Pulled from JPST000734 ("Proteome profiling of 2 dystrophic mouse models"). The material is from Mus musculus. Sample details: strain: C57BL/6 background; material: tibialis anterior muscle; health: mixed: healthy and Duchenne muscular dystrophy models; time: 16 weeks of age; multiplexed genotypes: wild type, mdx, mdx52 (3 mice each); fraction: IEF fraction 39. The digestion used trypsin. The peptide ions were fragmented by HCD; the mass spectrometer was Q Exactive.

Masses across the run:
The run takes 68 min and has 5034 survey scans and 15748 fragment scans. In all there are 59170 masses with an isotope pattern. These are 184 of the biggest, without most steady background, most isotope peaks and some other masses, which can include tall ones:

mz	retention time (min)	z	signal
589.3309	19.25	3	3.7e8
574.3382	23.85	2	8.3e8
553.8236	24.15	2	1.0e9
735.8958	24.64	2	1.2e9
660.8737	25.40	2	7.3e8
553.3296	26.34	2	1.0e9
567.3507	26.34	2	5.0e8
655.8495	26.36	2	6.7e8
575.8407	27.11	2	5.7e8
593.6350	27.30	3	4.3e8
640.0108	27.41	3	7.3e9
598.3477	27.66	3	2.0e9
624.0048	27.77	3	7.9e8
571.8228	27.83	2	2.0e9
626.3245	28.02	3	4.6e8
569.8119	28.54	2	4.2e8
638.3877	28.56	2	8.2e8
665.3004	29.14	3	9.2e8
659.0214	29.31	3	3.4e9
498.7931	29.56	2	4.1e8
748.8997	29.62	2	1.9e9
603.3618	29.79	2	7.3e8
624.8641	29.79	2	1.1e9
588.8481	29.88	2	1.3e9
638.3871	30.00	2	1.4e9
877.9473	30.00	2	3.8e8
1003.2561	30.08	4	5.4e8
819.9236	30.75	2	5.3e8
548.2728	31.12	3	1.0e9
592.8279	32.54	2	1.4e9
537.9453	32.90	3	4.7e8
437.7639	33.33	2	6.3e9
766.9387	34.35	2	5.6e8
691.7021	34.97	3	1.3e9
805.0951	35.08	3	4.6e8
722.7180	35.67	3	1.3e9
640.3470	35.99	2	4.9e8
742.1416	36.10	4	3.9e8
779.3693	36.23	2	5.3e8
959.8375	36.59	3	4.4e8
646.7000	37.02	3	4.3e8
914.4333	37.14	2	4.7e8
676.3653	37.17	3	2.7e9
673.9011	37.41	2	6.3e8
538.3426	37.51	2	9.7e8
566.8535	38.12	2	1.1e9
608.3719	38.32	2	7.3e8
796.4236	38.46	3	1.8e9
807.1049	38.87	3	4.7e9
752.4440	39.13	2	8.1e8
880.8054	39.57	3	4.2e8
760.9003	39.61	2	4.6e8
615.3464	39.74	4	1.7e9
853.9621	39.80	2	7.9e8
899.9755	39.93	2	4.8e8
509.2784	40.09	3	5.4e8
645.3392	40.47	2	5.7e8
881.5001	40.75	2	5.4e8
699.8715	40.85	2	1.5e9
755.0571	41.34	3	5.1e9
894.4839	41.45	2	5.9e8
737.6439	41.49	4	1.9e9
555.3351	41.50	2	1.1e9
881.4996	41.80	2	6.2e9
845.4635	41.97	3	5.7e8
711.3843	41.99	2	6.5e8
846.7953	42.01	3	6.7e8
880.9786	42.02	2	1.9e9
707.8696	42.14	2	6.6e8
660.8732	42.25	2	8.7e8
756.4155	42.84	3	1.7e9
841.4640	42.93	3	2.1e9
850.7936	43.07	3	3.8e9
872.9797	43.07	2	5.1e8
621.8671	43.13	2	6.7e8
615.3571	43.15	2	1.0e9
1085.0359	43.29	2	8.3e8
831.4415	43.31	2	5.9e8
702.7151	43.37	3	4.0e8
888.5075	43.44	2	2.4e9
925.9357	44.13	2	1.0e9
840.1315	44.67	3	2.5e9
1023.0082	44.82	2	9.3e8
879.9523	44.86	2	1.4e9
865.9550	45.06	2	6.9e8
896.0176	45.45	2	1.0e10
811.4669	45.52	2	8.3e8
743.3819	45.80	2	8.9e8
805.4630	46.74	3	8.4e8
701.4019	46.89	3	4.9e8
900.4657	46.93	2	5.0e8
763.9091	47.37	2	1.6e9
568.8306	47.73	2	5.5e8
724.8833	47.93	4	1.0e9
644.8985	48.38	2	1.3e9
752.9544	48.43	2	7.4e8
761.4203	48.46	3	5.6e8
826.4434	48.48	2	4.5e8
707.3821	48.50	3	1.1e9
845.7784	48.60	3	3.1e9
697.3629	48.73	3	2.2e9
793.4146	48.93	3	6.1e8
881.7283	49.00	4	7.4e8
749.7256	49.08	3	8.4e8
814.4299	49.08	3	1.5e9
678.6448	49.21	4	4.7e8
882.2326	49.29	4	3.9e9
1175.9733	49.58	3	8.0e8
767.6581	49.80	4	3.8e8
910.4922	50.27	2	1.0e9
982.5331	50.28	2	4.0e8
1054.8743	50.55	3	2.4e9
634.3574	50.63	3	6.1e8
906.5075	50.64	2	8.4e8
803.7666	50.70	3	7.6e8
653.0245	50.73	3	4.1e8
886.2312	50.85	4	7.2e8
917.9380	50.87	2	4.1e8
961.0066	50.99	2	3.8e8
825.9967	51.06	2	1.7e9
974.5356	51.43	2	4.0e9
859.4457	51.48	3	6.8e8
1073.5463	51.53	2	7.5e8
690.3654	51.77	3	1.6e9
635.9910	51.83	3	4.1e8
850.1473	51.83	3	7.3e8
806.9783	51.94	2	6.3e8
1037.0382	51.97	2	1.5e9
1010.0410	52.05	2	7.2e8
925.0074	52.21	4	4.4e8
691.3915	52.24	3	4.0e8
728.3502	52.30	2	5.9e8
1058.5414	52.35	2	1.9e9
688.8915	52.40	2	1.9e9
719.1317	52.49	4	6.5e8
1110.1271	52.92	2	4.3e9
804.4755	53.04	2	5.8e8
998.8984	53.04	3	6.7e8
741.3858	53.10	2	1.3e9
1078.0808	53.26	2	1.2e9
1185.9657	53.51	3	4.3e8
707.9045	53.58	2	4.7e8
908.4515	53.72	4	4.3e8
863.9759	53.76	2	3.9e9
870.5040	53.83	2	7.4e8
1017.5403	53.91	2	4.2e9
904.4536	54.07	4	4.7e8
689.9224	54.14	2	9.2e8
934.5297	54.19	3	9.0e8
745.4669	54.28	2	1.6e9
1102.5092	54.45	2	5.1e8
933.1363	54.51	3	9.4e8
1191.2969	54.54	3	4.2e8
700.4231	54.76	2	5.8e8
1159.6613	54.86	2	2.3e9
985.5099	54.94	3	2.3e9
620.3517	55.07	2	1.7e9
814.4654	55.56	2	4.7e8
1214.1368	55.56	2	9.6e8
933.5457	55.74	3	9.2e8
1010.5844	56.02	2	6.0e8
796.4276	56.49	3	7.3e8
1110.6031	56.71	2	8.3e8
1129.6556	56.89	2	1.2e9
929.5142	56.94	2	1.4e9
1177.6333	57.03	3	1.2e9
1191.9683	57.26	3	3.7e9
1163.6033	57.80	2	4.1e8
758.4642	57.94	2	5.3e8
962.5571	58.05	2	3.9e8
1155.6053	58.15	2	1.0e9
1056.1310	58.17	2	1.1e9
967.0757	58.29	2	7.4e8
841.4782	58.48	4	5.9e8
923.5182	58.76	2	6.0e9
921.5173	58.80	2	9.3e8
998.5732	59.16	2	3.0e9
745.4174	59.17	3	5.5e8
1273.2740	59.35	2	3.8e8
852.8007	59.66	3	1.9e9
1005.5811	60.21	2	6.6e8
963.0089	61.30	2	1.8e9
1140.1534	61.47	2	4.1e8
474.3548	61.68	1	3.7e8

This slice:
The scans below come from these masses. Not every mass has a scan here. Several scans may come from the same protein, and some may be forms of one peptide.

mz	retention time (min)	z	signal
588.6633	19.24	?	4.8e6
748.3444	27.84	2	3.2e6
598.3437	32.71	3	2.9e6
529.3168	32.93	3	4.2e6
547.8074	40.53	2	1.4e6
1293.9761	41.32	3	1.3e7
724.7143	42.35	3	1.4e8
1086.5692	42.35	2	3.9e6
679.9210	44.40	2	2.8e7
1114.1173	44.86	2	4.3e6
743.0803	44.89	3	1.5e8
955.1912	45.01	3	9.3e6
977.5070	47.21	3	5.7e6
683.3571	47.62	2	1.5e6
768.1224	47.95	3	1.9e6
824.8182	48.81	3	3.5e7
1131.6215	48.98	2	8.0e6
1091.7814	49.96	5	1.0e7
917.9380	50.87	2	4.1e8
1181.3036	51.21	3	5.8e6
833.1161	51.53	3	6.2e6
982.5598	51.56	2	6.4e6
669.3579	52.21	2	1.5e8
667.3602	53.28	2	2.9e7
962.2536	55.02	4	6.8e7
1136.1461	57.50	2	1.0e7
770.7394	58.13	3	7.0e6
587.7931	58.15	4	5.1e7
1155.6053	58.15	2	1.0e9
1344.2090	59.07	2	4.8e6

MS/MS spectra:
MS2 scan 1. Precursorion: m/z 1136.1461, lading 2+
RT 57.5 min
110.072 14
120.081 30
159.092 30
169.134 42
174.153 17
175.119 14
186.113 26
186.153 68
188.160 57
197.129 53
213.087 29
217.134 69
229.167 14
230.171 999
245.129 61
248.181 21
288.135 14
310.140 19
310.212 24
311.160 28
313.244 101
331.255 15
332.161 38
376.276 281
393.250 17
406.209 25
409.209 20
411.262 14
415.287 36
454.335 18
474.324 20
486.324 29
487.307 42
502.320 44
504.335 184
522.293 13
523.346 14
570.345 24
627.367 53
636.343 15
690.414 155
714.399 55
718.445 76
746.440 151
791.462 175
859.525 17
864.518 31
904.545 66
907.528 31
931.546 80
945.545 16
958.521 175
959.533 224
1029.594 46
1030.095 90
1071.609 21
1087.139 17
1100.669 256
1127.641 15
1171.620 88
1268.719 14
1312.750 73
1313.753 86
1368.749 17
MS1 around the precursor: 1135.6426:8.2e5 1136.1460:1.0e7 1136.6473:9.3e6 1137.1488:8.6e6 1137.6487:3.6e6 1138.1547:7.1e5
Putative IDs:
1. (+229.16)-IPFSGK(+100.02)PDPVITWQK(+229.16) (prob. 90%)
Fragment matches:
| m/z | ion |
|---|---|
| 230.171 | intact tag |
| 376.276 | y1 |
| 1100.669 | y7 |
| 959.533 | b6 |
| 504.335 | y2 |
| 791.462 | y4 |
| 690.414 | y3 |
| 1171.620 | b8 |
| 1313.753 | y9 isotope |
| 931.546 | a6 |
| 1312.750 | y9 |
| 904.545 | y5 |
| 487.307 | y2-NH3 |
| 332.161 | internal-PFS |
| 159.092 | imm W |
| 120.081 | imm F |
| 486.324 | y2-H2O |
| 310.212 | internal-PVI |
| 409.209 | internal-PDPV |
| 310.140 | internal-PDP |
| 1127.641 | p-NH3++ |
| 411.262 | internal-PVIT |
| 522.293 | internal-PDPVI |

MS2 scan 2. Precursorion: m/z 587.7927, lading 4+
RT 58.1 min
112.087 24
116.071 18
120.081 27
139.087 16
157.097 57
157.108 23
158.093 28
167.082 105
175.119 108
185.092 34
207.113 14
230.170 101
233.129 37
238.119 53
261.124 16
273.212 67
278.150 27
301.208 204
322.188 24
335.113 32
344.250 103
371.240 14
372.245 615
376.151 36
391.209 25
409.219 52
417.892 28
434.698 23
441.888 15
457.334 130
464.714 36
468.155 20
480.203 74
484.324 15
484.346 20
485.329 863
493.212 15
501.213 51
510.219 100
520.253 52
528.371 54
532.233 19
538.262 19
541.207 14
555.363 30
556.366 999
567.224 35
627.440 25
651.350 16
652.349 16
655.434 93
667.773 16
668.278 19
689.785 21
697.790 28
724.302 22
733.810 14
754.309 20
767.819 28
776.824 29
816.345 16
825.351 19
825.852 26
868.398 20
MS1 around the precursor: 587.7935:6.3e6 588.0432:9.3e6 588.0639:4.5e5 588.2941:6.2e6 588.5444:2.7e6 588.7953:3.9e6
Putative IDs:
1. (+229.16)-AAIAVPSAPYDITC(+57.02)LESFR + a calcium ion in place of two protons (+37.947 Da) (site open) (prob. 90%)
Fragment matches:
| m/z | ion |
|---|---|
| 556.366 | b4 |
| 485.329 | b3 |
| 372.245 | b2 |
| 301.208 | b1 |
| 457.334 | a3 |
| 175.119 | y1 |
| 167.082 | internal-PS-H2O |
| 344.250 | a2 |
| 230.170 | intact tag |
| 655.434 | b5 |
| 273.212 | a1 |
| 157.097 | internal-PS-CO |
| 528.371 | a4 |
| 520.253 | y4-H2O |
| 409.219 | y3 |
| 185.092 | internal-PS |
| 158.093 | y1-NH3 |
| 120.081 | imm F |
| 391.209 | y3-H2O |
| 627.440 | a5 |
| 112.087 | imm R-NH3 |
| 322.188 | y2 |
| 157.108 | y1-H2O |
| 538.262 | y4 |
| 261.124 | y4-NH3++ |
| 651.350 | y5 |

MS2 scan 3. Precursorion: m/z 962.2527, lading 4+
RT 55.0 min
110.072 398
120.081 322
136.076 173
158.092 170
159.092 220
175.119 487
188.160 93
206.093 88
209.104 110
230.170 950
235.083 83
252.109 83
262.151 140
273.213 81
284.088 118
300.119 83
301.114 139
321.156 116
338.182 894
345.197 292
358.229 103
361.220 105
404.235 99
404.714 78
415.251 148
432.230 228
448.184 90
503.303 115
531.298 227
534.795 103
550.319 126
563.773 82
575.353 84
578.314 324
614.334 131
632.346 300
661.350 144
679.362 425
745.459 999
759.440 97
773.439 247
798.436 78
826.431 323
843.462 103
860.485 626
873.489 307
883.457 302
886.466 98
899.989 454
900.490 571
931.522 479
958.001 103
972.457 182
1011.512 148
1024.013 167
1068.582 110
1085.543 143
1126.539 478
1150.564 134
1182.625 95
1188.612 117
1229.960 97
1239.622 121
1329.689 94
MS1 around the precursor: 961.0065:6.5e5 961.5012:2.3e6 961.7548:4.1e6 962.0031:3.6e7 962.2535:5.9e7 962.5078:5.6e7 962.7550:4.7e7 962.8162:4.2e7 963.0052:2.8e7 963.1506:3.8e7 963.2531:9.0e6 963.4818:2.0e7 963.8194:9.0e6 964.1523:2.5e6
Putative IDs:
1. (+229.16)-DSVTLQWEK(+229.16)PEC(+57.02)DGGK(+229.16)EILGYWVEYR isolated at M+1 (prob. 90%)
Fragment matches:
| m/z | ion |
|---|---|
| 230.170 | intact tag |
| 338.182 | y2 |
| 900.490 | y13++ isotope |
| 175.119 | y1 |
| 899.989 | y13++ |
| 873.489 | b6 |
| 632.346 | b4 |
| 345.197 | b1 |
| 773.439 | b9++ |
| 432.230 | b2 |
| 531.298 | b3 |
| 159.092 | imm W |
| 972.457 | y7 |
| 136.076 | imm Y |
| 158.092 | y1-NH3 |
| 1024.013 | b13++ |
| 1085.543 | y8 |
| 1150.564 | y17++ |
| 614.334 | b4-H2O |
| 1188.612 | b8 |
| 321.156 | y2-NH3 |
| 503.303 | a3 |
| 404.235 | a2 |
| 886.466 | y18+++ |

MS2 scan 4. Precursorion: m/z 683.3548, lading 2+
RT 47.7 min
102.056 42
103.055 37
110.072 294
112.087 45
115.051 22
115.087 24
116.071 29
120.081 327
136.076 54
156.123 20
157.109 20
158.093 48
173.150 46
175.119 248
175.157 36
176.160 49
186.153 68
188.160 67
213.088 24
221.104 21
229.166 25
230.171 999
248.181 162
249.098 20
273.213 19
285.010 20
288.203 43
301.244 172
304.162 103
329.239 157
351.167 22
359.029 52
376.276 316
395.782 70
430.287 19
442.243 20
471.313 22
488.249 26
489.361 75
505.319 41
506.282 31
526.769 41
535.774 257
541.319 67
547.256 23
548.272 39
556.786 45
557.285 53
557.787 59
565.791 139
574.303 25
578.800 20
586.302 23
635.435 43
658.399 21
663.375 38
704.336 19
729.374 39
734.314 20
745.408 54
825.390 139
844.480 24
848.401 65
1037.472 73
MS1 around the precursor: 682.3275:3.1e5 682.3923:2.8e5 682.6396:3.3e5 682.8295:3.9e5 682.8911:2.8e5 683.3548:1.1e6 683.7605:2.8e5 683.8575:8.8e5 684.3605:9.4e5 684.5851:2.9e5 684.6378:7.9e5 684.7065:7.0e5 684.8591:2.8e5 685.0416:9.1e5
Putative IDs:
1. (+229.16)-VPDFGVW(+31.99)ER (prob. 90%)
Fragment matches:
| m/z | ion |
|---|---|
| 230.171 | intact tag |
| 120.081 | imm F |
| 175.119 | y1 |
| 301.244 | a1 |
| 329.239 | b1 |
| 825.390 | y6 |
| 304.162 | y2 |
| 1037.472 | y8 |
| 541.319 | b3 |
| 745.408 | b5 |
| 158.093 | y1-NH3 |
| 112.087 | imm R-NH3 |
| 102.056 | imm E |
| 844.480 | b6 |
| 157.109 | y1-H2O |
| 734.314 | internal-PDFGVW(+31.99) |

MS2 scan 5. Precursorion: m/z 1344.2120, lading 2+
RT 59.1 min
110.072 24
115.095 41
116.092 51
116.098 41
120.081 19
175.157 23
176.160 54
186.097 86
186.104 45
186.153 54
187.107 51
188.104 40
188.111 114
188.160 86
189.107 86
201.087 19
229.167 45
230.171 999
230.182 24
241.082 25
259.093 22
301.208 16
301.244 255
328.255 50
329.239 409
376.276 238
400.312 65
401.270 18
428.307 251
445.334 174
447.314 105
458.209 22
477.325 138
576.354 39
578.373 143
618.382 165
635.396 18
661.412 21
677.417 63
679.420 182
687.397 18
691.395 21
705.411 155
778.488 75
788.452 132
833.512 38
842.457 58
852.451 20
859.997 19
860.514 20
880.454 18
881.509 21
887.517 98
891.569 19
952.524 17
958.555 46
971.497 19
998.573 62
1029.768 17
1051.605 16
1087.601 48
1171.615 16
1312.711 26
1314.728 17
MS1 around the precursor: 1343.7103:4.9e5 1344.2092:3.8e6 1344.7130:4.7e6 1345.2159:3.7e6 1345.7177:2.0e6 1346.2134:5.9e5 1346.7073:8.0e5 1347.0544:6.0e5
Putative IDs:
1. (+229.16)-VVW(+3.99)SM(+15.99)VAENLEEC(+57.02)IVTTTK(+229.16) (prob. 90%)
Fragment matches:
| m/z | ion |
|---|---|
| 230.171 | intact tag |
| 329.239 | b1 |
| 301.244 | a1 |
| 428.307 | b2 |
| 376.276 | y1 |
| 679.420 | y4 |
| 618.382 | b3 |
| 705.411 | b4 |
| 578.373 | y3 |
| 477.325 | y2 |
| 788.452 | b5-CH4SO |
| 887.517 | b6-CH4SO |
| 778.488 | y5 |
| 400.312 | a2 |
| 677.417 | a4 |
| 1087.601 | b8-CH4SO |
| 958.555 | b7-CH4SO |
| 241.082 | internal-EE-H2O |
| 259.093 | internal-EE |
| 661.412 | y4-H2O |
| 852.451 | b5 |
| 201.087 | internal-AE |
| 891.569 | y6 |
| 687.397 | b4-H2O |
| 1314.728 | b10-CH4SO |
| 1051.605 | y7 |

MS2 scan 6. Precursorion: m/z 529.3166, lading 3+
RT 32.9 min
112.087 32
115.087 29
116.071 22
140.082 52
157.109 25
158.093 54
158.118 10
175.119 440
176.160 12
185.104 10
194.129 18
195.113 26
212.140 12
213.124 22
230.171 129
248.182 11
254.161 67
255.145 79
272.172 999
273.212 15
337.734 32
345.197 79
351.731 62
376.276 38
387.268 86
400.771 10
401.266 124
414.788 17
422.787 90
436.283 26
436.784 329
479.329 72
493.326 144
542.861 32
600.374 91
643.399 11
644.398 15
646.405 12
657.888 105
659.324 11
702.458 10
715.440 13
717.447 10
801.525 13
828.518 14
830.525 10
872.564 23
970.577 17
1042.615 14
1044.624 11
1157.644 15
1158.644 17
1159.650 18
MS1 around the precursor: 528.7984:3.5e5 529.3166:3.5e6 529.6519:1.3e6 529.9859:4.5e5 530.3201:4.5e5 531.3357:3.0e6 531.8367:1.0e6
Putative IDs:
1. (+229.16)-N(+0.98)K(+229.16)VAIVDDPR (prob. 99%)
Fragment matches:
| m/z | ion |
|---|---|
| 272.172 | y2 |
| 175.119 | y1 |
| 436.784 | b4++ |
| 493.326 | b5++ |
| 230.171 | intact tag |
| 401.266 | b3++ |
| 657.888 | b8++ |
| 600.374 | b7++ |
| 345.197 | b1 |
| 255.145 | y2-NH3 |
| 254.161 | y2-H2O |
| 351.731 | b2++ |
| 158.093 | y1-NH3 |
| 112.087 | imm R-NH3 |
| 542.861 | b6++ |
| 157.109 | y1-H2O |
| 872.564 | b4 |
| 801.525 | b3 |
| 702.458 | b2 |

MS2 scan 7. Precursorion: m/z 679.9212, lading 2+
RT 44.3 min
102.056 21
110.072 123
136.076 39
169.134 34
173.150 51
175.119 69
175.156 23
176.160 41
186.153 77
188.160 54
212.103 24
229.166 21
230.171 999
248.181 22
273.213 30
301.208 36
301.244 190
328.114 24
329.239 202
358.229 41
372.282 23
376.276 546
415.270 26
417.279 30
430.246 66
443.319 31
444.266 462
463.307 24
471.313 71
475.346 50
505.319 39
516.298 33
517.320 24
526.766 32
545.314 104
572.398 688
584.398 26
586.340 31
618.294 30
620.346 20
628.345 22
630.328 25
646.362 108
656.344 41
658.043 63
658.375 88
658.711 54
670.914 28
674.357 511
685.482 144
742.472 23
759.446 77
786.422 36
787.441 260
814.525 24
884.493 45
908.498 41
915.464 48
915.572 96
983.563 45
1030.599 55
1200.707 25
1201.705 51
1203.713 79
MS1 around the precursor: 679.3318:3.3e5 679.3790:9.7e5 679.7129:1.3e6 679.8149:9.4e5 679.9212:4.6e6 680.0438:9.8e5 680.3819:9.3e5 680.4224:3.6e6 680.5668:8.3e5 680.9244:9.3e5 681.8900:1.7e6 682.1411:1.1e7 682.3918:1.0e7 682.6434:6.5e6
Putative IDs:
1. (+229.16)-VN(+0.98)TELPVK(+229.16) (prob. 99%)
Fragment matches:
| m/z | ion |
|---|---|
| 230.171 | intact tag |
| 572.398 | y3 |
| 376.276 | y1 |
| 674.357 | b4 |
| 444.266 | b2 |
| 787.441 | b5 |
| 329.239 | b1 |
| 301.244 | a1 |
| 685.482 | y4 |
| 646.362 | a4 |
| 545.314 | b3 |
| 915.572 | y6 |
| 759.446 | a5 |
| 1030.599 | y7 |
| 475.346 | y2 |
| 983.563 | b7 |
| 884.493 | b6 |
| 656.344 | b4-H2O |
| 670.914 | p-H2O++ |
| 814.525 | y5 |
| 517.320 | a3 |
| 102.056 | imm E |

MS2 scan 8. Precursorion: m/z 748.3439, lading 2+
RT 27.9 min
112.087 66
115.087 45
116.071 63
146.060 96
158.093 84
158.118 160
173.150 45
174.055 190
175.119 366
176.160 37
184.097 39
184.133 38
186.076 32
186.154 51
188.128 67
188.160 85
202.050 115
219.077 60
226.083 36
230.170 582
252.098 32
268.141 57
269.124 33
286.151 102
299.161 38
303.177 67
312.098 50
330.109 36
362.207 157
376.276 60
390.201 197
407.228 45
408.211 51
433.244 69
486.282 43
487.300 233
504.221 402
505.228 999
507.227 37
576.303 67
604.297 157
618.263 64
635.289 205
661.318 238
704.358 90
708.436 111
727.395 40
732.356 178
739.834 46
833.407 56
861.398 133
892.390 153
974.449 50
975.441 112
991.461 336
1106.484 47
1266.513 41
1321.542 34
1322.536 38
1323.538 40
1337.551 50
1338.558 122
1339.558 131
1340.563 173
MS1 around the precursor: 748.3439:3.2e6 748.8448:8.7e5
Putative IDs:
1. (+229.16)-C(+57.02)DVGAENW(+31.99)QR (prob. 90%)
Fragment matches:
| m/z | ion |
|---|---|
| 505.228 | b2 |
| 230.170 | intact tag |
| 504.221 | y3-NH3 |
| 175.119 | y1 |
| 991.461 | y8 |
| 661.318 | b4 |
| 635.289 | y4 |
| 390.201 | b1 |
| 732.356 | b5 |
| 362.207 | a1 |
| 604.297 | b3 |
| 892.390 | y7 |
| 861.398 | b6 |
| 975.441 | b7 |
| 286.151 | y2-NH3 |
| 704.358 | a5 |
| 158.093 | y1-NH3 |
| 576.303 | a3 |
| 303.177 | y2 |
| 112.087 | imm R-NH3 |
| 618.263 | y4-NH3 |
| 833.407 | a6 |
| 1106.484 | y9 |
| 739.834 | p-NH3++ |

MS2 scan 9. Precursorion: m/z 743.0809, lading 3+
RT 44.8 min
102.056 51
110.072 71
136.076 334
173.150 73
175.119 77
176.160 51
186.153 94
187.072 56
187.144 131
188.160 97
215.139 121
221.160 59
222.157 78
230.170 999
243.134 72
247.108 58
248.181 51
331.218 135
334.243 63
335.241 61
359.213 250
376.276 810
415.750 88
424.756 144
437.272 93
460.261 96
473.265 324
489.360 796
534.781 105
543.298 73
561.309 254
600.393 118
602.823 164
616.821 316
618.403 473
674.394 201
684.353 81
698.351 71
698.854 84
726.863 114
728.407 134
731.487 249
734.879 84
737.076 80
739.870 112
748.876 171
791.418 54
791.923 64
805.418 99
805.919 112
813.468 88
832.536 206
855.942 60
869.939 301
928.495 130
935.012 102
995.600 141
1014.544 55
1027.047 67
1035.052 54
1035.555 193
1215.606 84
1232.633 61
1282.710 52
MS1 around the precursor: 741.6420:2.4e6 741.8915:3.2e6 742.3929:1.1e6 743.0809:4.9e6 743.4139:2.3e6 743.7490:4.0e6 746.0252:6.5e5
Putative IDs:
1. (+229.16)-ETTIRDTGEYTLELK(+229.16) (prob. 99%)
Fragment matches:
| m/z | ion |
|---|---|
| 230.170 | intact tag |
| 376.276 | y1 |
| 489.360 | y2 |
| 618.403 | y3 |
| 136.076 | imm Y |
| 473.265 | b6++ |
| 616.821 | b9++ |
| 869.939 | b13++ |
| 561.309 | b3 |
| 359.213 | b1 |
| 731.487 | y4 |
| 832.536 | y5 |
| 674.394 | b4 |
| 748.876 | b11++ |
| 995.600 | y6 |
| 331.218 | a1 |
| 187.144 | internal-TI-CO |
| 928.495 | b6-NH3 |
| 215.139 | internal-TI |
| 600.393 | y3-H2O |
| 739.870 | b11-H2O++ |
| 805.919 | b12++ isotope |
| 935.012 | y14++ |
| 805.418 | b12++ |
| 460.261 | b2 |
| 415.750 | b5++ |
| 813.468 | b5-NH3 |
| 1215.606 | b9-NH3 |
| 698.854 | b10++ isotope |
| 737.076 | p-H2O+++ |
| 543.298 | b3-H2O |
| 243.134 | internal-LE |
| 698.351 | b10++ |
| 1232.633 | b9 |
| 187.072 | internal-GE |
| 1282.710 | y9 |
| 102.056 | imm E |

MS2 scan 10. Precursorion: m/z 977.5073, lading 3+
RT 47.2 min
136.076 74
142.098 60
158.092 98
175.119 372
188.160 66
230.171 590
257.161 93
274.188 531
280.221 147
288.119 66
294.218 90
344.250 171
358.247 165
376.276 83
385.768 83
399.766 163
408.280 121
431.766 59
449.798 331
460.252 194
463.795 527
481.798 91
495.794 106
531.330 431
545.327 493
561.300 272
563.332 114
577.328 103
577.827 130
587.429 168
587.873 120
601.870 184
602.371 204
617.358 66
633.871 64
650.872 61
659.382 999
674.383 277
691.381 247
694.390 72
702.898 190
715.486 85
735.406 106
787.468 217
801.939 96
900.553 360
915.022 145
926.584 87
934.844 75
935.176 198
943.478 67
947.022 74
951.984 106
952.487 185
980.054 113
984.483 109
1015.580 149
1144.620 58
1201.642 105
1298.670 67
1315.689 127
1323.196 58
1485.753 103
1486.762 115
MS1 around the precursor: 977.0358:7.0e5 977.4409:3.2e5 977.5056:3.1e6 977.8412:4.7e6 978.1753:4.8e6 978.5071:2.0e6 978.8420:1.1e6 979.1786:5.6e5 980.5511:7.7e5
Putative IDs:
1. (+229.16)-K(+229.16)QM(+15.99)QYLDSM(+15.99)NGEDLLLTGEVR (prob. 99%)
Fragment matches:
| m/z | ion |
|---|---|
| 230.171 | intact tag |
| 274.188 | y2 |
| 175.119 | y1 |
| 900.553 | y8 |
| 674.383 | y6 |
| 561.300 | y5 |
| 691.381 | b7++ |
| 787.468 | y7 |
| 460.252 | y4 |
| 587.429 | b1 |
| 358.247 | b2++ |
| 1015.580 | y9 |
| 577.827 | b5++ isotope |
| 1315.689 | y12 |
| 1486.762 | y14-CH4SO isotope |
| 495.794 | b4++ |
| 1201.642 | y11 |
| 1485.753 | y14-CH4SO |
| 577.328 | b5++ |
| 158.092 | y1-NH3 |
| 257.161 | y2-NH3 |
| 294.218 | b1++ |
| 926.584 | b4-CH4SO |
| 715.486 | b2 |
| 136.076 | imm Y |
| 1298.670 | y12-NH3 |
| 288.119 | internal-TGE |
| 633.871 | b6++ |
| 431.766 | b3++ |
| 1144.620 | y10 |

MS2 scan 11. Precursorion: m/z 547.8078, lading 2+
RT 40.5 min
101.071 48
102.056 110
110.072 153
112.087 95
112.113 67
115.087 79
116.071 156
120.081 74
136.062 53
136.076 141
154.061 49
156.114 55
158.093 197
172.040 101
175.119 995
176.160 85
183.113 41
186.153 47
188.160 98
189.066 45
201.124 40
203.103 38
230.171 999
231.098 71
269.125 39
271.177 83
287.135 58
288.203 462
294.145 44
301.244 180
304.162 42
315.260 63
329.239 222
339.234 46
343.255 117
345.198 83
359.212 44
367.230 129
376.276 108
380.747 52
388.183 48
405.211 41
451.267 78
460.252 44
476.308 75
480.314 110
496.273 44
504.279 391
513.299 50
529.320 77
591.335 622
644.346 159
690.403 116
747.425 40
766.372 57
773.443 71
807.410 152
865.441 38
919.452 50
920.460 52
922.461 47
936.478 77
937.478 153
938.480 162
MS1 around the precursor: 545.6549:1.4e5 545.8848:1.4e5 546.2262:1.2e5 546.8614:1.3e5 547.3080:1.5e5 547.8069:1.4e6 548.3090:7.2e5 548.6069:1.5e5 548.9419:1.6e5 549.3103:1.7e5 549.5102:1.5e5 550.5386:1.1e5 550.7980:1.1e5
Putative IDs:
1. (+229.16)-VFDVTER (prob. 99%)
Fragment matches:
| m/z | ion |
|---|---|
| 230.171 | intact tag |
| 175.119 | y1 |
| 591.335 | b3 |
| 504.279 | y4 |
| 329.239 | b1 |
| 158.093 | y1-NH3 |
| 301.244 | a1 |
| 690.403 | b4 |
| 102.056 | imm E |
| 112.087 | imm R-NH3 |
| 476.308 | b2 |
| 120.081 | imm F |
| 773.443 | b5-H2O |
| 287.135 | y2-NH3 |
| 766.372 | y6 |
| 388.183 | y3-NH3 |
| 304.162 | y2 |
| 405.211 | y3 |

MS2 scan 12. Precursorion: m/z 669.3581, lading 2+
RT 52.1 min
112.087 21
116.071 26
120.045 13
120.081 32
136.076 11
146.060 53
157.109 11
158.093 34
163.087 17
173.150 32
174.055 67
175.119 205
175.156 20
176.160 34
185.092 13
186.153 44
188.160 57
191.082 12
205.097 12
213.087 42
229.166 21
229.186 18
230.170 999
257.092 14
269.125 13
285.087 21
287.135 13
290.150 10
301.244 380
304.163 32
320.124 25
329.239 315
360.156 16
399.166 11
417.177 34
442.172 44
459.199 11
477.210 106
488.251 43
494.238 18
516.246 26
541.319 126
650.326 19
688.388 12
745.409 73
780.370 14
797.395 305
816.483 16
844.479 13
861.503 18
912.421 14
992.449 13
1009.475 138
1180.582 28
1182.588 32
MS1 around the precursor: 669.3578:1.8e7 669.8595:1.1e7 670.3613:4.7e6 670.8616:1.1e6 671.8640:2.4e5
Against scan 4, this peptide measures about 27.99 Da lighter. The peaks in common include that scan's b1, b3, b5, b6, y1 and y2. Moved by the same mass: scan 4's y6 to 797.395, y8 to 1009.475.
Putative IDs:
1. (+229.16)-VPDFGVW(+3.99)ER (prob. 90%)
Fragment matches:
| m/z | ion |
|---|---|
| 230.170 | intact tag |
| 301.244 | a1 |
| 329.239 | b1 |
| 797.395 | y6 |
| 175.119 | y1 |
| 1009.475 | y8 |
| 541.319 | b3 |
| 477.210 | y3-NH3 |
| 745.409 | b5 |
| 213.087 | internal-PD |
| 158.093 | y1-NH3 |
| 417.177 | internal-PDFG |
| 120.081 | imm F |
| 304.163 | y2 |
| 516.246 | internal-PDFGV |
| 320.124 | internal-W(+3.99)E |
| 112.087 | imm R-NH3 |
| 650.326 | y5 |
| 494.238 | y3 |
| 816.483 | a6 |
| 360.156 | internal-PDF |
| 912.421 | y7 |
| 780.370 | y6-NH3 |
| 844.479 | b6 |
| 992.449 | y8-NH3 |
| 287.135 | y2-NH3 |
| 185.092 | internal-PD-CO |
| 205.097 | internal-FG |
| 688.388 | b4 |
| 157.109 | y1-H2O |
| 290.150 | internal-VW(+3.99) |

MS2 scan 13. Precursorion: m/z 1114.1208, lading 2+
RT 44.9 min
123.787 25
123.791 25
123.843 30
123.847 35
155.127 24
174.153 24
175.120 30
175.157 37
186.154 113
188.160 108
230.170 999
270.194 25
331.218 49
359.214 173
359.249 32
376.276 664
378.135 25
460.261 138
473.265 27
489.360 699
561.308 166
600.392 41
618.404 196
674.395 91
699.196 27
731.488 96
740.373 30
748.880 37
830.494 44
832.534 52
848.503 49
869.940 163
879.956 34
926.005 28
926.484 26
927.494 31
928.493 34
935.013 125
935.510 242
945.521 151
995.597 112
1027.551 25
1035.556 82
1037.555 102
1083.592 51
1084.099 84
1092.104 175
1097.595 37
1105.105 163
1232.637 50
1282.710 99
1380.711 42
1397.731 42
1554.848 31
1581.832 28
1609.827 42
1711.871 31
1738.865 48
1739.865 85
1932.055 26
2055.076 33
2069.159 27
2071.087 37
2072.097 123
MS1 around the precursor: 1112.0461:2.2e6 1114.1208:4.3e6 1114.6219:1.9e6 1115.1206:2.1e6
The same neutral mass as scan 9, in a different charge state and at about the same time. Recurring here: scan 9's y1, y2, y3, y4, y5, y6, y9 and y14++.
Putative IDs:
1. (+229.16)-ETTIRDTGEYTLELK(+229.16) (prob. 99%)
Fragment matches:
| m/z | ion |
|---|---|
| 230.170 | intact tag |
| 489.360 | y2 |
| 376.276 | y1 |
| 935.510 | y14++ isotope |
| 618.404 | y3 |
| 359.214 | b1 |
| 561.308 | b3 |
| 869.940 | b13++ |
| 1105.105 | p-H2O++ |
| 945.521 | b6 |
| 460.261 | b2 |
| 935.013 | y14++ |
| 995.597 | y6 |
| 1282.710 | y9 |
| 731.488 | y4 |
| 674.395 | b4 |
| 1739.865 | b13 isotope |
| 832.534 | y5 |
| 1232.637 | b9 |
| 331.218 | a1 |
| 1738.865 | b13 |
| 830.494 | b5 |
| 1609.827 | b12 |
| 1380.711 | y10-NH3 |
| 1397.731 | y10 |
| 600.392 | y3-H2O |
| 748.880 | b11++ |
| 928.493 | b6-NH3 |
| 359.249 | y1-NH3 |
| 926.005 | y14-H2O++ |
| 1581.832 | a12 |
| 926.484 | b14++ |
| 270.194 | internal-IR |

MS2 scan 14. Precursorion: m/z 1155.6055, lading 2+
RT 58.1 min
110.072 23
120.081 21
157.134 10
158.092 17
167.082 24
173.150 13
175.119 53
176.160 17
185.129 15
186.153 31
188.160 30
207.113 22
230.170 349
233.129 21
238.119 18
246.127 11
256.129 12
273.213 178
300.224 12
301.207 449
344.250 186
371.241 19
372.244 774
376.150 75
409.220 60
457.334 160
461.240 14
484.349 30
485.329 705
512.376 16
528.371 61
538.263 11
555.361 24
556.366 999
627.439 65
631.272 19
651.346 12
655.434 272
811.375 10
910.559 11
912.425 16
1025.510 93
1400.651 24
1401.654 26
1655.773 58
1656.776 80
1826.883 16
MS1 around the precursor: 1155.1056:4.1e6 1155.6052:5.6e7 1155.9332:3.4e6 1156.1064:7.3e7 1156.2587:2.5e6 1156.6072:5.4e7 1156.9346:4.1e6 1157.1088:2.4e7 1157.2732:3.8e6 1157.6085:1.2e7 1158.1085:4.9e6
Compared with scan 2, this peptide measures about 37.95 Da lighter. Shared peaks include that scan's b2, b3, b4, b5, y1, y3, y4 and y5.
Putative IDs:
1. (+229.16)-AAIAVPSAPYDITC(+57.02)LESFR (prob. 99%)
Fragment matches:
| m/z | ion |
|---|---|
| 556.366 | b4 |
| 372.244 | b2 |
| 485.329 | b3 |
| 301.207 | b1 |
| 230.170 | intact tag |
| 655.434 | b5 |
| 344.250 | a2 |
| 273.213 | a1 |
| 457.334 | a3 |
| 1025.510 | y8 |
| 1656.776 | y14 isotope |
| 376.150 | internal-PYD |
| 627.439 | a5 |
| 528.371 | a4 |
| 409.220 | y3 |
| 1655.773 | y14 |
| 175.119 | y1 |
| 1401.654 | y11 isotope |
| 1400.651 | y11 |
| 120.081 | imm F |
| 631.272 | internal-PSAPYD |
| 238.119 | internal-PSA-H2O |
| 158.092 | y1-NH3 |
| 912.425 | y7 |
| 185.129 | internal-AI |
| 651.346 | y5 |
| 256.129 | internal-PSA |
| 538.263 | y4 |
| 910.559 | b8 |
| 811.375 | y6 |
| 157.134 | internal-AI-CO |

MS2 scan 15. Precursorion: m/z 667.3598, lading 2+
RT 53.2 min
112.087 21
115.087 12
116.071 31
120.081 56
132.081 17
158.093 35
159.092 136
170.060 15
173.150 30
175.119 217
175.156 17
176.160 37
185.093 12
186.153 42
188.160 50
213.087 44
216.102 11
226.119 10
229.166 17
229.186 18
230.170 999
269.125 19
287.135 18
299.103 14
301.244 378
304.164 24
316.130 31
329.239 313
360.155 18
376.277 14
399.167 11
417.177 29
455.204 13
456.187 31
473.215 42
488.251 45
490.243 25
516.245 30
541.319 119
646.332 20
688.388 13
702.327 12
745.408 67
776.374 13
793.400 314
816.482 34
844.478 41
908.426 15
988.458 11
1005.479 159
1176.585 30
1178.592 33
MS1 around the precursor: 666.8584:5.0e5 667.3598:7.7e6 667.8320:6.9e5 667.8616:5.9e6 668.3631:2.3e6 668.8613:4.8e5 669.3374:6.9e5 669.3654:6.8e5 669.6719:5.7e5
Relative to scan 12, the neutral mass is about 4.00 Da lighter. Shared peaks include scan 12's b1, b3, b4, b5, b6, y1 and y2. Moved by the same mass: scan 12's y3 to 490.243, y5 to 646.332, y6 to 793.400, y7 to 908.426, y8 to 1005.479.
Putative IDs:
1. (+229.16)-VPDFGVWER (prob. 99%)
Fragment matches:
| m/z | ion |
|---|---|
| 230.170 | intact tag |
| 301.244 | a1 |
| 793.400 | y6 |
| 329.239 | b1 |
| 175.119 | y1 |
| 1005.479 | y8 |
| 159.092 | imm W |
| 541.319 | b3 |
| 745.408 | b5 |
| 120.081 | imm F |
| 213.087 | internal-PD |
| 473.215 | y3-NH3 |
| 844.478 | b6 |
| 158.093 | y1-NH3 |
| 816.482 | a6 |
| 316.130 | internal-WE |
| 516.245 | internal-PDFGV |
| 417.177 | internal-PDFG |
| 490.243 | y3 |
| 304.164 | y2 |
| 112.087 | imm R-NH3 |
| 646.332 | y5 |
| 287.135 | y2-NH3 |
| 360.155 | internal-PDF |
| 908.426 | y7 |
| 776.374 | y6-NH3 |
| 688.388 | b4 |
| 702.327 | internal-PDFGVW |
| 185.093 | internal-PD-CO |
| 988.458 | y8-NH3 |

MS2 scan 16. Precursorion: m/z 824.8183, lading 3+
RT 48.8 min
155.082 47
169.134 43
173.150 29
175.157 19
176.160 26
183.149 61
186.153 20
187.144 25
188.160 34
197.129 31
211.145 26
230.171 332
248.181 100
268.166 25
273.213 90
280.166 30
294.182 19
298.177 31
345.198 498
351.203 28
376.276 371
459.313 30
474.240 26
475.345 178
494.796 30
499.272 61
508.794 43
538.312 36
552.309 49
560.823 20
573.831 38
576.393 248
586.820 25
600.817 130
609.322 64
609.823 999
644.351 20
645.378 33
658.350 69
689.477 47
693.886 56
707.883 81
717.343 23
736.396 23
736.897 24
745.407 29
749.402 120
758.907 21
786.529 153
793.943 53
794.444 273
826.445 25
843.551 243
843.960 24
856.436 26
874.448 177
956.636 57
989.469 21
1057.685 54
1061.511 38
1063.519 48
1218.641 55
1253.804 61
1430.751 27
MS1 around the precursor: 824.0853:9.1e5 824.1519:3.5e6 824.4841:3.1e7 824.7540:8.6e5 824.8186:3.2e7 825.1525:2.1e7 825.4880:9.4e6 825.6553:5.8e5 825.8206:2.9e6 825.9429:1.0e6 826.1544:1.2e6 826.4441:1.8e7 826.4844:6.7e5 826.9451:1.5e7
Putative IDs:
1. (+229.16)-N(+0.98)EK(+229.16)GQSDPVTIGPLTVK(+229.16) isolated at M+1 (prob. 90%)
Fragment matches:
| m/z | ion |
|---|---|
| 609.823 | b7++ |
| 345.198 | b1 |
| 376.276 | y1 |
| 230.171 | intact tag |
| 576.393 | y3 |
| 843.551 | y6 |
| 475.345 | y2 |
| 786.529 | y5 |
| 600.817 | b7-H2O++ |
| 749.402 | b10-H2O++ |
| 707.883 | b9++ |
| 658.350 | b8++ |
| 1253.804 | y10 |
| 183.149 | internal-PL-CO |
| 956.636 | y7 |
| 1218.641 | b7 |
| 1057.685 | y8 |
| 552.309 | b6++ |
| 155.082 | internal-GP |
| 689.477 | y4 |
| 508.794 | b5++ |
| 169.134 | internal-PV-CO |
| 197.129 | internal-PV |
| 298.177 | internal-PVT |
| 280.166 | internal-PVT-H2O |
| 474.240 | b2 |
| 211.145 | internal-PL |
| 268.166 | internal-IGP |

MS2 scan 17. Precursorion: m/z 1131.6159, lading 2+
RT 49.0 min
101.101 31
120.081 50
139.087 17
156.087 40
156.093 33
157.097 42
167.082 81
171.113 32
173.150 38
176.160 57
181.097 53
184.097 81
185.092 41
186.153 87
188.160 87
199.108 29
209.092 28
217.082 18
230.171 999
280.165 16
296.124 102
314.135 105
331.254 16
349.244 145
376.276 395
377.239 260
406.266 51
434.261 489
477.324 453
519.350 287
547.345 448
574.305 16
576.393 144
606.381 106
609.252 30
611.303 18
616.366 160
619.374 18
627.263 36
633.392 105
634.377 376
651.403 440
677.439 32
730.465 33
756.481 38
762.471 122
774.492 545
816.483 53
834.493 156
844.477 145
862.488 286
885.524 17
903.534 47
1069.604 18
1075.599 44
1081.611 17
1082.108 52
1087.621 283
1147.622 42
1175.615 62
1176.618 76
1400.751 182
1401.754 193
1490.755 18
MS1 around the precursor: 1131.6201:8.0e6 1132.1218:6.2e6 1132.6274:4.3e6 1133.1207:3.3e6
Putative IDs:
1. (+229.16)-FGLSK(+100.02)PSEPSEPTVTK(+229.16) (prob. 90%)
Fragment matches:
| m/z | ion |
|---|---|
| 230.171 | intact tag |
| 774.492 | y5 |
| 434.261 | b2 |
| 477.324 | y2 |
| 547.345 | b3 |
| 376.276 | y1 |
| 634.377 | b4 |
| 519.350 | a3 |
| 862.488 | b5 |
| 1087.621 | y8 |
| 377.239 | b1 |
| 1401.754 | y11 isotope |
| 1400.751 | y11 |
| 616.366 | b4-H2O |
| 834.493 | a5 |
| 349.244 | a1 |
| 844.477 | b5-H2O |
| 576.393 | y3 |
| 606.381 | a4 |
| 314.135 | internal-PSE |
| 296.124 | internal-PSE-H2O |
| 167.082 | internal-PS-H2O |
| 1176.618 | b8 isotope |
| 1175.615 | b8 |
| 181.097 | internal-PT-H2O |
| 406.266 | a2 |
| 120.081 | imm F |
| 903.534 | y6 |
| 1147.622 | a8 |
| 157.097 | internal-PS-CO |
| 185.092 | internal-PS |
| 756.481 | y5-H2O |
| 627.263 | internal-PSEPSE |
| 677.439 | y4 |
| 171.113 | internal-GL |
| 199.108 | internal-PT |
| 611.303 | internal-PSEPTV |
| 217.082 | internal-SE |
| 1069.604 | y8-H2O |
| 885.524 | y6-H2O |

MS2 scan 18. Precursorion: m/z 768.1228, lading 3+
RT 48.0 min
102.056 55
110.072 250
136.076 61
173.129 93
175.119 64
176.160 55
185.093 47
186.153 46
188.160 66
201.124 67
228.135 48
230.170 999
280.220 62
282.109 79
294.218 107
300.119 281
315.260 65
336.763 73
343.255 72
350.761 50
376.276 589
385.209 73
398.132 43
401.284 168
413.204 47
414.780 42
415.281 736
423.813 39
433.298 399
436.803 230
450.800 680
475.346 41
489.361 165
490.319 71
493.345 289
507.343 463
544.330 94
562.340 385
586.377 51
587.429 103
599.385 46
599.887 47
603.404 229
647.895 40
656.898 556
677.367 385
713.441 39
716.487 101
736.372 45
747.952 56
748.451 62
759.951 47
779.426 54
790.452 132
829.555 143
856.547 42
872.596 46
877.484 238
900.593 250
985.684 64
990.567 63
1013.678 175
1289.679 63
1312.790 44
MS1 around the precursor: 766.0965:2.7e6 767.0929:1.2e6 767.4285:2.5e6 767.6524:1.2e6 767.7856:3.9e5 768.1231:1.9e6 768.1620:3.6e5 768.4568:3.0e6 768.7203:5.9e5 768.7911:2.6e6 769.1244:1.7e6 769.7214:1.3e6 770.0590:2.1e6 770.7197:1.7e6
Putative IDs:
1. (+229.16)-K(+229.16)IEALPSDISIDEGK(+229.16) (prob. 99%)
Fragment matches:
| m/z | ion |
|---|---|
| 230.170 | intact tag |
| 415.281 | b3++ |
| 450.800 | b4++ |
| 376.276 | y1 |
| 656.898 | b8++ |
| 507.343 | b5++ |
| 433.298 | y2 |
| 562.340 | y3 |
| 677.367 | y4 |
| 300.119 | internal-PSD |
| 900.593 | b4 |
| 877.484 | y6 |
| 1013.678 | b5 |
| 829.555 | b3 |
| 790.452 | y5 |
| 294.218 | b1++ |
| 587.429 | b1 |
| 544.330 | y3-H2O |
| 173.129 | internal-IS-CO |
| 282.109 | internal-PSD-H2O |
| 201.124 | internal-IS |
| 985.684 | a5 |
| 990.567 | y7 |
| 1289.679 | y10 |
| 748.451 | b10-H2O++ isotope |
| 747.952 | b10-H2O++ |
| 102.056 | imm E |
| 350.761 | b2++ |
| 185.093 | internal-PS |
| 599.887 | b7++ isotope |
| 413.204 | internal-LPSD |
| 599.385 | b7++ |
| 872.596 | a4 |
| 1312.790 | b8 |
| 647.895 | b8-H2O++ |
| 713.441 | b9++ |

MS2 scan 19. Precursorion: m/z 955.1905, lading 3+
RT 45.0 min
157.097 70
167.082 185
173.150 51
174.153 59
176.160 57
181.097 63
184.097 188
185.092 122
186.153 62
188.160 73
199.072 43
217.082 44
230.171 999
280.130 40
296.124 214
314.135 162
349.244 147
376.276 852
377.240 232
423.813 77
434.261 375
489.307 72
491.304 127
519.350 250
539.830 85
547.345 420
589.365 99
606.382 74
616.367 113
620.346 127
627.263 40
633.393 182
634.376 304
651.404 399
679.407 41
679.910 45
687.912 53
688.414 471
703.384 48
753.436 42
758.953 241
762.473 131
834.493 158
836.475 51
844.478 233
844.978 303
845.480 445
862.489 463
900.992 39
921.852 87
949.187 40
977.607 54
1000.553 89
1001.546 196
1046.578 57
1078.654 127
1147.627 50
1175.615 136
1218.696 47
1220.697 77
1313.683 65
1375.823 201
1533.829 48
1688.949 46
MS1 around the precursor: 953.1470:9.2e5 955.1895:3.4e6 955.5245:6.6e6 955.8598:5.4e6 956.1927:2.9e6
Against scan 17, the neutral mass is about 601.33 Da heavier. Shared peaks include that scan's b1, b2, b3, b4, b5, b8 and y1. Shifted by that mass: scan 17's y2 to 1078.654 (y5 here), y5 to 1375.823 (y8 here), y8 to 1688.949 (y11 here).
Putative IDs:
1. (+229.16)-FGLSK(+100.02)PSEPSEPTVTK(+229.16)EDK(+229.16) (prob. 90%)
Fragment matches:
| m/z | ion |
|---|---|
| 230.171 | intact tag |
| 376.276 | y1 |
| 688.414 | y8++ |
| 862.489 | b5 |
| 845.480 | y11++ isotope |
| 547.345 | b3 |
| 434.261 | b2 |
| 634.376 | b4 |
| 844.978 | y11++ |
| 519.350 | a3 |
| 844.478 | b5-H2O |
| 377.240 | b1 |
| 296.124 | internal-PSE-H2O |
| 1375.823 | y8 |
| 1001.546 | y14++ |
| 167.082 | internal-PS-H2O |
| 314.135 | internal-PSE |
| 834.493 | a5 |
| 349.244 | a1 |
| 1175.615 | b8 |
| 491.304 | y2 |
| 1078.654 | y5 |
| 620.346 | y3 |
| 185.092 | internal-PS |
| 616.367 | b4-H2O |
| 589.365 | y6++ |
| 539.830 | y5++ |
| 606.382 | a4 |
| 489.307 | y4++ |
| 157.097 | internal-PS-CO |
| 1046.578 | b7 |
| 977.607 | y4 |
| 1147.627 | a8 |
| 703.384 | internal-TK(+229.16)ED |
| 1688.949 | y11 |
| 679.910 | y8-H2O++ isotope |
| 217.082 | internal-SE |
| 199.072 | internal-SE-H2O |
| 679.407 | y8-H2O++ |
| 949.187 | p-H2O+++ |
| 627.263 | internal-PSEPSE |
| 900.992 | y12-NH3++ |

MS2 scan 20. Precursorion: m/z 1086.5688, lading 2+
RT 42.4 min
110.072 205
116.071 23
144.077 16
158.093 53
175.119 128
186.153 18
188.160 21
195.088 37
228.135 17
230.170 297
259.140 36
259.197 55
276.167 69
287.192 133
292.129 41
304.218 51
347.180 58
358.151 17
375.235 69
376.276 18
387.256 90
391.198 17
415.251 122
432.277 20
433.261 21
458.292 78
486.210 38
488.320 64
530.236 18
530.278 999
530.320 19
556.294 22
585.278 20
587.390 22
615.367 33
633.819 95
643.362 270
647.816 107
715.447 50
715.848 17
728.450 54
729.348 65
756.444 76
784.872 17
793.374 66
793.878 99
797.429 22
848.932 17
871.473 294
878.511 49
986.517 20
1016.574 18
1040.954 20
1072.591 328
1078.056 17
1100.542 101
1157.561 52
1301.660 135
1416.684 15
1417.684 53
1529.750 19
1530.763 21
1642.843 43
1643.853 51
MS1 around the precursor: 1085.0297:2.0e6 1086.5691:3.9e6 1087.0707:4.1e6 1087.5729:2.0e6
Putative IDs:
1. (+229.16)-GQDLIDNN(+0.98)GHYQVIVTR (prob. 98%)
Fragment matches:
| m/z | ion |
|---|---|
| 530.278 | b3 |
| 1072.591 | y9 |
| 230.170 | intact tag |
| 871.473 | b6 |
| 643.362 | b4 |
| 110.072 | imm H |
| 1301.660 | y11 |
| 287.192 | b1 |
| 175.119 | y1 |
| 415.251 | b2 |
| 647.816 | b10++ |
| 1100.542 | b8 |
| 793.878 | b12++ isotope |
| 387.256 | a2 |
| 756.444 | b5 |
| 276.167 | y2 |
| 375.235 | y3 |
| 793.374 | b12++ |
| 729.348 | b11++ |
| 488.320 | y4 |
| 259.197 | a1 |
| 728.450 | a5 |
| 158.093 | y1-NH3 |
| 1157.561 | b9 |
| 1643.853 | y14 isotope |
| 715.447 | y6 |
| 878.511 | y7 |
| 1642.843 | y14 |
| 292.129 | internal-YQ |
| 486.210 | internal-GHYQ |
| 195.088 | internal-GH |
| 259.140 | y2-NH3 |
| 615.367 | a4 |
| 587.390 | y5 |
| 391.198 | internal-YQV |
| 358.151 | internal-GHY |
| 1078.056 | p-NH3++ |
| 228.135 | internal-QV |
| 1416.684 | y12 |

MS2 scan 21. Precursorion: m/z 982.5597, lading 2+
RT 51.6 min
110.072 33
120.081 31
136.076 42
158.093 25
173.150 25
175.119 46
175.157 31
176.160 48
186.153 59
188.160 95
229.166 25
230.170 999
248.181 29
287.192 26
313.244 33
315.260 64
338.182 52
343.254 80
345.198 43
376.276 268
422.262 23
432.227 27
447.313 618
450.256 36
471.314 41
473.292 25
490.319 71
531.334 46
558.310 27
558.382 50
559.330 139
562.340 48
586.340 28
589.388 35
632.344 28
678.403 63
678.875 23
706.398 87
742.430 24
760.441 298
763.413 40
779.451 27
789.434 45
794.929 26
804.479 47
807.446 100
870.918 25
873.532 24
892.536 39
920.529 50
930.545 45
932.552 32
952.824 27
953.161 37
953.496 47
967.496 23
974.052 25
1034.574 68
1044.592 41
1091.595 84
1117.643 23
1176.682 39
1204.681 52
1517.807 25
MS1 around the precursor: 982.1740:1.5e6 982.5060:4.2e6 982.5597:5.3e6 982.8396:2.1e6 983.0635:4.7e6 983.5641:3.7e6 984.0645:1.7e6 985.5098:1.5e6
Putative IDs:
1. (+229.16)-TK(+100.02)FTINGLPTDAK(+229.16) (prob. 90%)
Fragment matches:
| m/z | ion |
|---|---|
| 230.170 | intact tag |
| 447.313 | y2 |
| 760.441 | y5 |
| 376.276 | y1 |
| 559.330 | b2 |
| 807.446 | b4 |
| 706.398 | b3 |
| 1091.595 | b7 |
| 1034.574 | b6 |
| 678.403 | a3 |
| 1204.681 | b8 |
| 920.529 | b5 |
| 562.340 | y3 |
| 531.334 | a2 |
| 789.434 | b4-H2O |
| 930.545 | y7 |
| 1044.592 | y8 |
| 1176.682 | a8 |
| 892.536 | a5 |
| 120.081 | imm F |
| 779.451 | a4 |
| 794.929 | b12++ |
| 1517.807 | b11 |
| 974.052 | p-NH3++ |
| 742.430 | y5-H2O |
| 873.532 | y6 |

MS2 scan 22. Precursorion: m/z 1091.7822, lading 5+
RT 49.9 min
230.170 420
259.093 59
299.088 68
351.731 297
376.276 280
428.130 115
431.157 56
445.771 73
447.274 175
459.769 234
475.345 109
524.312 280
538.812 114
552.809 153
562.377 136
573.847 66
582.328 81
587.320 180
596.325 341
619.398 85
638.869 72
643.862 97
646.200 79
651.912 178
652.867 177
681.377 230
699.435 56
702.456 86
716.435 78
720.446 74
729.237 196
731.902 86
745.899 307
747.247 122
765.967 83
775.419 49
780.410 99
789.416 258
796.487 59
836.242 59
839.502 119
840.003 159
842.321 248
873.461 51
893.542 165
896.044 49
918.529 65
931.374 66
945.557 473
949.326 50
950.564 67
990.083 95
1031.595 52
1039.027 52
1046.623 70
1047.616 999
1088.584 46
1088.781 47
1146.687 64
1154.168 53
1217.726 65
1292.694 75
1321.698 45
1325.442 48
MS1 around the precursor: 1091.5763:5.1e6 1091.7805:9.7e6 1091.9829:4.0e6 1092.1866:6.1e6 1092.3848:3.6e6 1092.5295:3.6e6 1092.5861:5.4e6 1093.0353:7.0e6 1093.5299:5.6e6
Putative IDs:
1. (+229.16)-K(+229.16)DSEWSLGESPAGGEEQDK(+229.16)QNAN(+0.98)SQLSTLFVEK(+229.16)PQTGSVK(+229.16) isolated at M+2 (prob. 35%)
2. (+229.16)-K(+229.16)DSEWSLGESPAGGEEQDK(+229.16)QN(+0.98)ANSQLSTLFVEK(+229.16)PQTGSVK(+229.16) isolated at M+2 (prob. 25%)
3. (+229.16)-K(+229.16)DSEWSLGESPAGGEEQ(+0.98)DK(+229.16)QNANSQLSTLFVEK(+229.16)PQTGSVK(+229.16) isolated at M+2 (prob. 10%)
4. (+229.16)-K(+229.16)DSEWSLGESPAGGEEQDK(+229.16)Q(+0.98)NANSQLSTLFVEK(+229.16)PQTGSVK(+229.16) isolated at M+2 (prob. 5%)
Fragment matches (top candidate):
| m/z | ion |
|---|---|
| 945.557 | y7 |
| 230.170 | intact tag |
| 596.325 | b6++ |
| 745.899 | b9++ |
| 351.731 | b2++ |
| 376.276 | y1 |
| 789.416 | b10++ |
| 459.769 | b4++ |
| 681.377 | b8++ |
| 587.320 | b6-H2O++ |
| 651.912 | y8++ |
| 652.867 | b7++ |
| 840.003 | y11++ isotope |
| 552.809 | b5++ |
| 562.377 | y3 |
| 839.502 | y11++ |
| 475.345 | y2 |
| 780.410 | b10-H2O++ |
| 643.862 | b7-H2O++ |
| 990.083 | y14++ |
| 702.456 | b2 |
| 619.398 | y4 |
| 765.967 | y10++ |
| 716.435 | y9++ |
| 1292.694 | y30+++ |
| 720.446 | y5 |
| 1046.623 | y15++ |
| 918.529 | b4 |
| 259.093 | internal-EE |
| 1154.168 | y17++ |
| 1031.595 | y22+++ |
| 873.461 | b12++ |
| 896.044 | y12++ |
| 1321.698 | y31+++ |

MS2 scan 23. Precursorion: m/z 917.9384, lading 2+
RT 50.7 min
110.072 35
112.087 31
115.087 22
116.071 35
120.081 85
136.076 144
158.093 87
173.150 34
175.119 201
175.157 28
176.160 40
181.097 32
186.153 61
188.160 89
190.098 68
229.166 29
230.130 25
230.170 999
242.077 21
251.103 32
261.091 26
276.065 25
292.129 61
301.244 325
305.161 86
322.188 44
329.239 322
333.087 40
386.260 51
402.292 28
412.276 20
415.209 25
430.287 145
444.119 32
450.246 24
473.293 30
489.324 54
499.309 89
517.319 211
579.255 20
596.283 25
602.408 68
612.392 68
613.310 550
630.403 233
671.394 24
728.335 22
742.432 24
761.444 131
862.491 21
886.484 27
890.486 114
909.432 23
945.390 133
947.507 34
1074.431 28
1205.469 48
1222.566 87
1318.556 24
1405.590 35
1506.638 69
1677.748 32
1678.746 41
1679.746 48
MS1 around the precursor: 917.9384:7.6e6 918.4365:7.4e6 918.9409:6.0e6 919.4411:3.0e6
Putative IDs:
1. (+229.16)-VTSLMEGC(+57.02)DYQFR (prob. 99%)
Fragment matches:
| m/z | ion |
|---|---|
| 230.170 | intact tag |
| 613.310 | y4 |
| 301.244 | a1 |
| 329.239 | b1 |
| 630.403 | b4 |
| 517.319 | b3 |
| 175.119 | y1 |
| 430.287 | b2 |
| 136.076 | imm Y |
| 945.390 | y7 |
| 761.444 | b5 |
| 890.486 | b6 |
| 499.309 | b3-H2O |
| 1222.566 | b9 |
| 158.093 | y1-NH3 |
| 305.161 | y2-NH3 |
| 120.081 | imm F |
| 1506.638 | y12 |
| 602.408 | a4 |
| 612.392 | b4-H2O |
| 292.129 | internal-YQ |
| 489.324 | a3 |
| 1205.469 | y9 |
| 322.188 | y2 |
| 333.087 | internal-GC(+57.02)D |
| 1405.590 | y11 |
| 947.507 | b7 |
| 112.087 | imm R-NH3 |
| 1074.431 | y8 |
| 402.292 | a2 |
| 261.091 | internal-ME |
| 276.065 | internal-C(+57.02)D |
| 596.283 | y4-NH3 |
| 1318.556 | y10 |
| 450.246 | y3 |
| 909.432 | p-NH3++ |
| 728.335 | y5 |
| 862.491 | a6 |
| 412.276 | b2-H2O |

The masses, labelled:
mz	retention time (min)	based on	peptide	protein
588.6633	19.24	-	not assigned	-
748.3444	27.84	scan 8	(+229.16)-C(+57.02)DVGAENW(+31.99)QR	Myom1
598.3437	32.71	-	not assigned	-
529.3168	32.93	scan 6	(+229.16)-N(+0.98)K(+229.16)VAIVDDPR	Mybpc1
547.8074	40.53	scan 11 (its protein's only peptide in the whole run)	(+229.16)-VFDVTER	Sirt7 (rests on one peptide)
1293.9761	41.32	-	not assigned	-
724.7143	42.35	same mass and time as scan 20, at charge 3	(+229.16)-GQDLIDNN(+0.98)GHYQVIVTR	Ttn
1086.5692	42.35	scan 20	(+229.16)-GQDLIDNN(+0.98)GHYQVIVTR	Ttn
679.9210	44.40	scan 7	(+229.16)-VN(+0.98)TELPVK(+229.16)	Myom1
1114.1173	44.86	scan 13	(+229.16)-ETTIRDTGEYTLELK(+229.16)	Ttn
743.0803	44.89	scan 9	(+229.16)-ETTIRDTGEYTLELK(+229.16)	Ttn
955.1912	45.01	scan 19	(+229.16)-FGLSK(+100.02)PSEPSEPTVTK(+229.16)EDK(+229.16)	Ttn
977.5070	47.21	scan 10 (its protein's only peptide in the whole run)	(+229.16)-K(+229.16)QM(+15.99)QYLDSM(+15.99)NGEDLLLTGEVR	Uqcc1 (rests on one peptide)
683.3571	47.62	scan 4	(+229.16)-VPDFGVW(+31.99)ER	Phkb
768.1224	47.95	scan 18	(+229.16)-K(+229.16)IEALPSDISIDEGK(+229.16)	Ttn
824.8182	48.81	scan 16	(+229.16)-N(+0.98)EK(+229.16)GQSDPVTIGPLTVK(+229.16) isolated at M+1	Ttn
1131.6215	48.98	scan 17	(+229.16)-FGLSK(+100.02)PSEPSEPTVTK(+229.16)	Ttn
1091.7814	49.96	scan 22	(+229.16)-K(+229.16)DSEWSLGESPAGGEEQDK(+229.16)QNAN(+0.98)SQLSTLFVEK(+229.16)PQTGSVK(+229.16) isolated at M+2 (only a guess)	a variant or close relative of Mybpc1, if the peptide is right
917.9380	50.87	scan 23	(+229.16)-VTSLMEGC(+57.02)DYQFR	Ttn
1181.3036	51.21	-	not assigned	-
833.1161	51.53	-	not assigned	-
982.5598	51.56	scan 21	(+229.16)-TK(+100.02)FTINGLPTDAK(+229.16)	Mybpc1
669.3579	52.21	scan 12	(+229.16)-VPDFGVW(+3.99)ER	Phkb
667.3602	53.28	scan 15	(+229.16)-VPDFGVWER	Phkb
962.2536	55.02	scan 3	(+229.16)-DSVTLQWEK(+229.16)PEC(+57.02)DGGK(+229.16)EILGYWVEYR isolated at M+1	Ttn
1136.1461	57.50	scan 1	(+229.16)-IPFSGK(+100.02)PDPVITWQK(+229.16)	Ttn
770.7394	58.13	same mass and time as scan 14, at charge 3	(+229.16)-AAIAVPSAPYDITC(+57.02)LESFR	a variant or close relative of Myom1
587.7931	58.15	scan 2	(+229.16)-AAIAVPSAPYDITC(+57.02)LESFR with a calcium ion in place of two protons (+37.947 Da); the site is not settled	a variant or close relative of Myom1
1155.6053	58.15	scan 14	(+229.16)-AAIAVPSAPYDITC(+57.02)LESFR	a variant or close relative of Myom1
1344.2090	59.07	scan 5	(+229.16)-VVW(+3.99)SM(+15.99)VAENLEEC(+57.02)IVTTTK(+229.16)	Ttn

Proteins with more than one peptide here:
- Scans 1, 3, 5, 9, 13, 16, 17, 18, 19, 20 and 23: 10 peptides of Titin (Ttn, A2ASS6). These scans cover residues 28800-28818, 29328-29344, 31091-31103, 31589-31603, 32234-32259, 32838-32869, 32989-33007 and 35119-35133 of its 35213 residues.
- Scans 2, 7, 8 and 14: 3 peptides of Myomesin-1 (Myom1, Q62234) or of its close relatives.
- Scans 6 and 21: 2 peptides of Myosin-binding protein C, slow-type (Mybpc1, Q6P6L5). These scans cover residues 776-788 and 1066-1075 of its 1124 residues. Scan 22 may belong here too.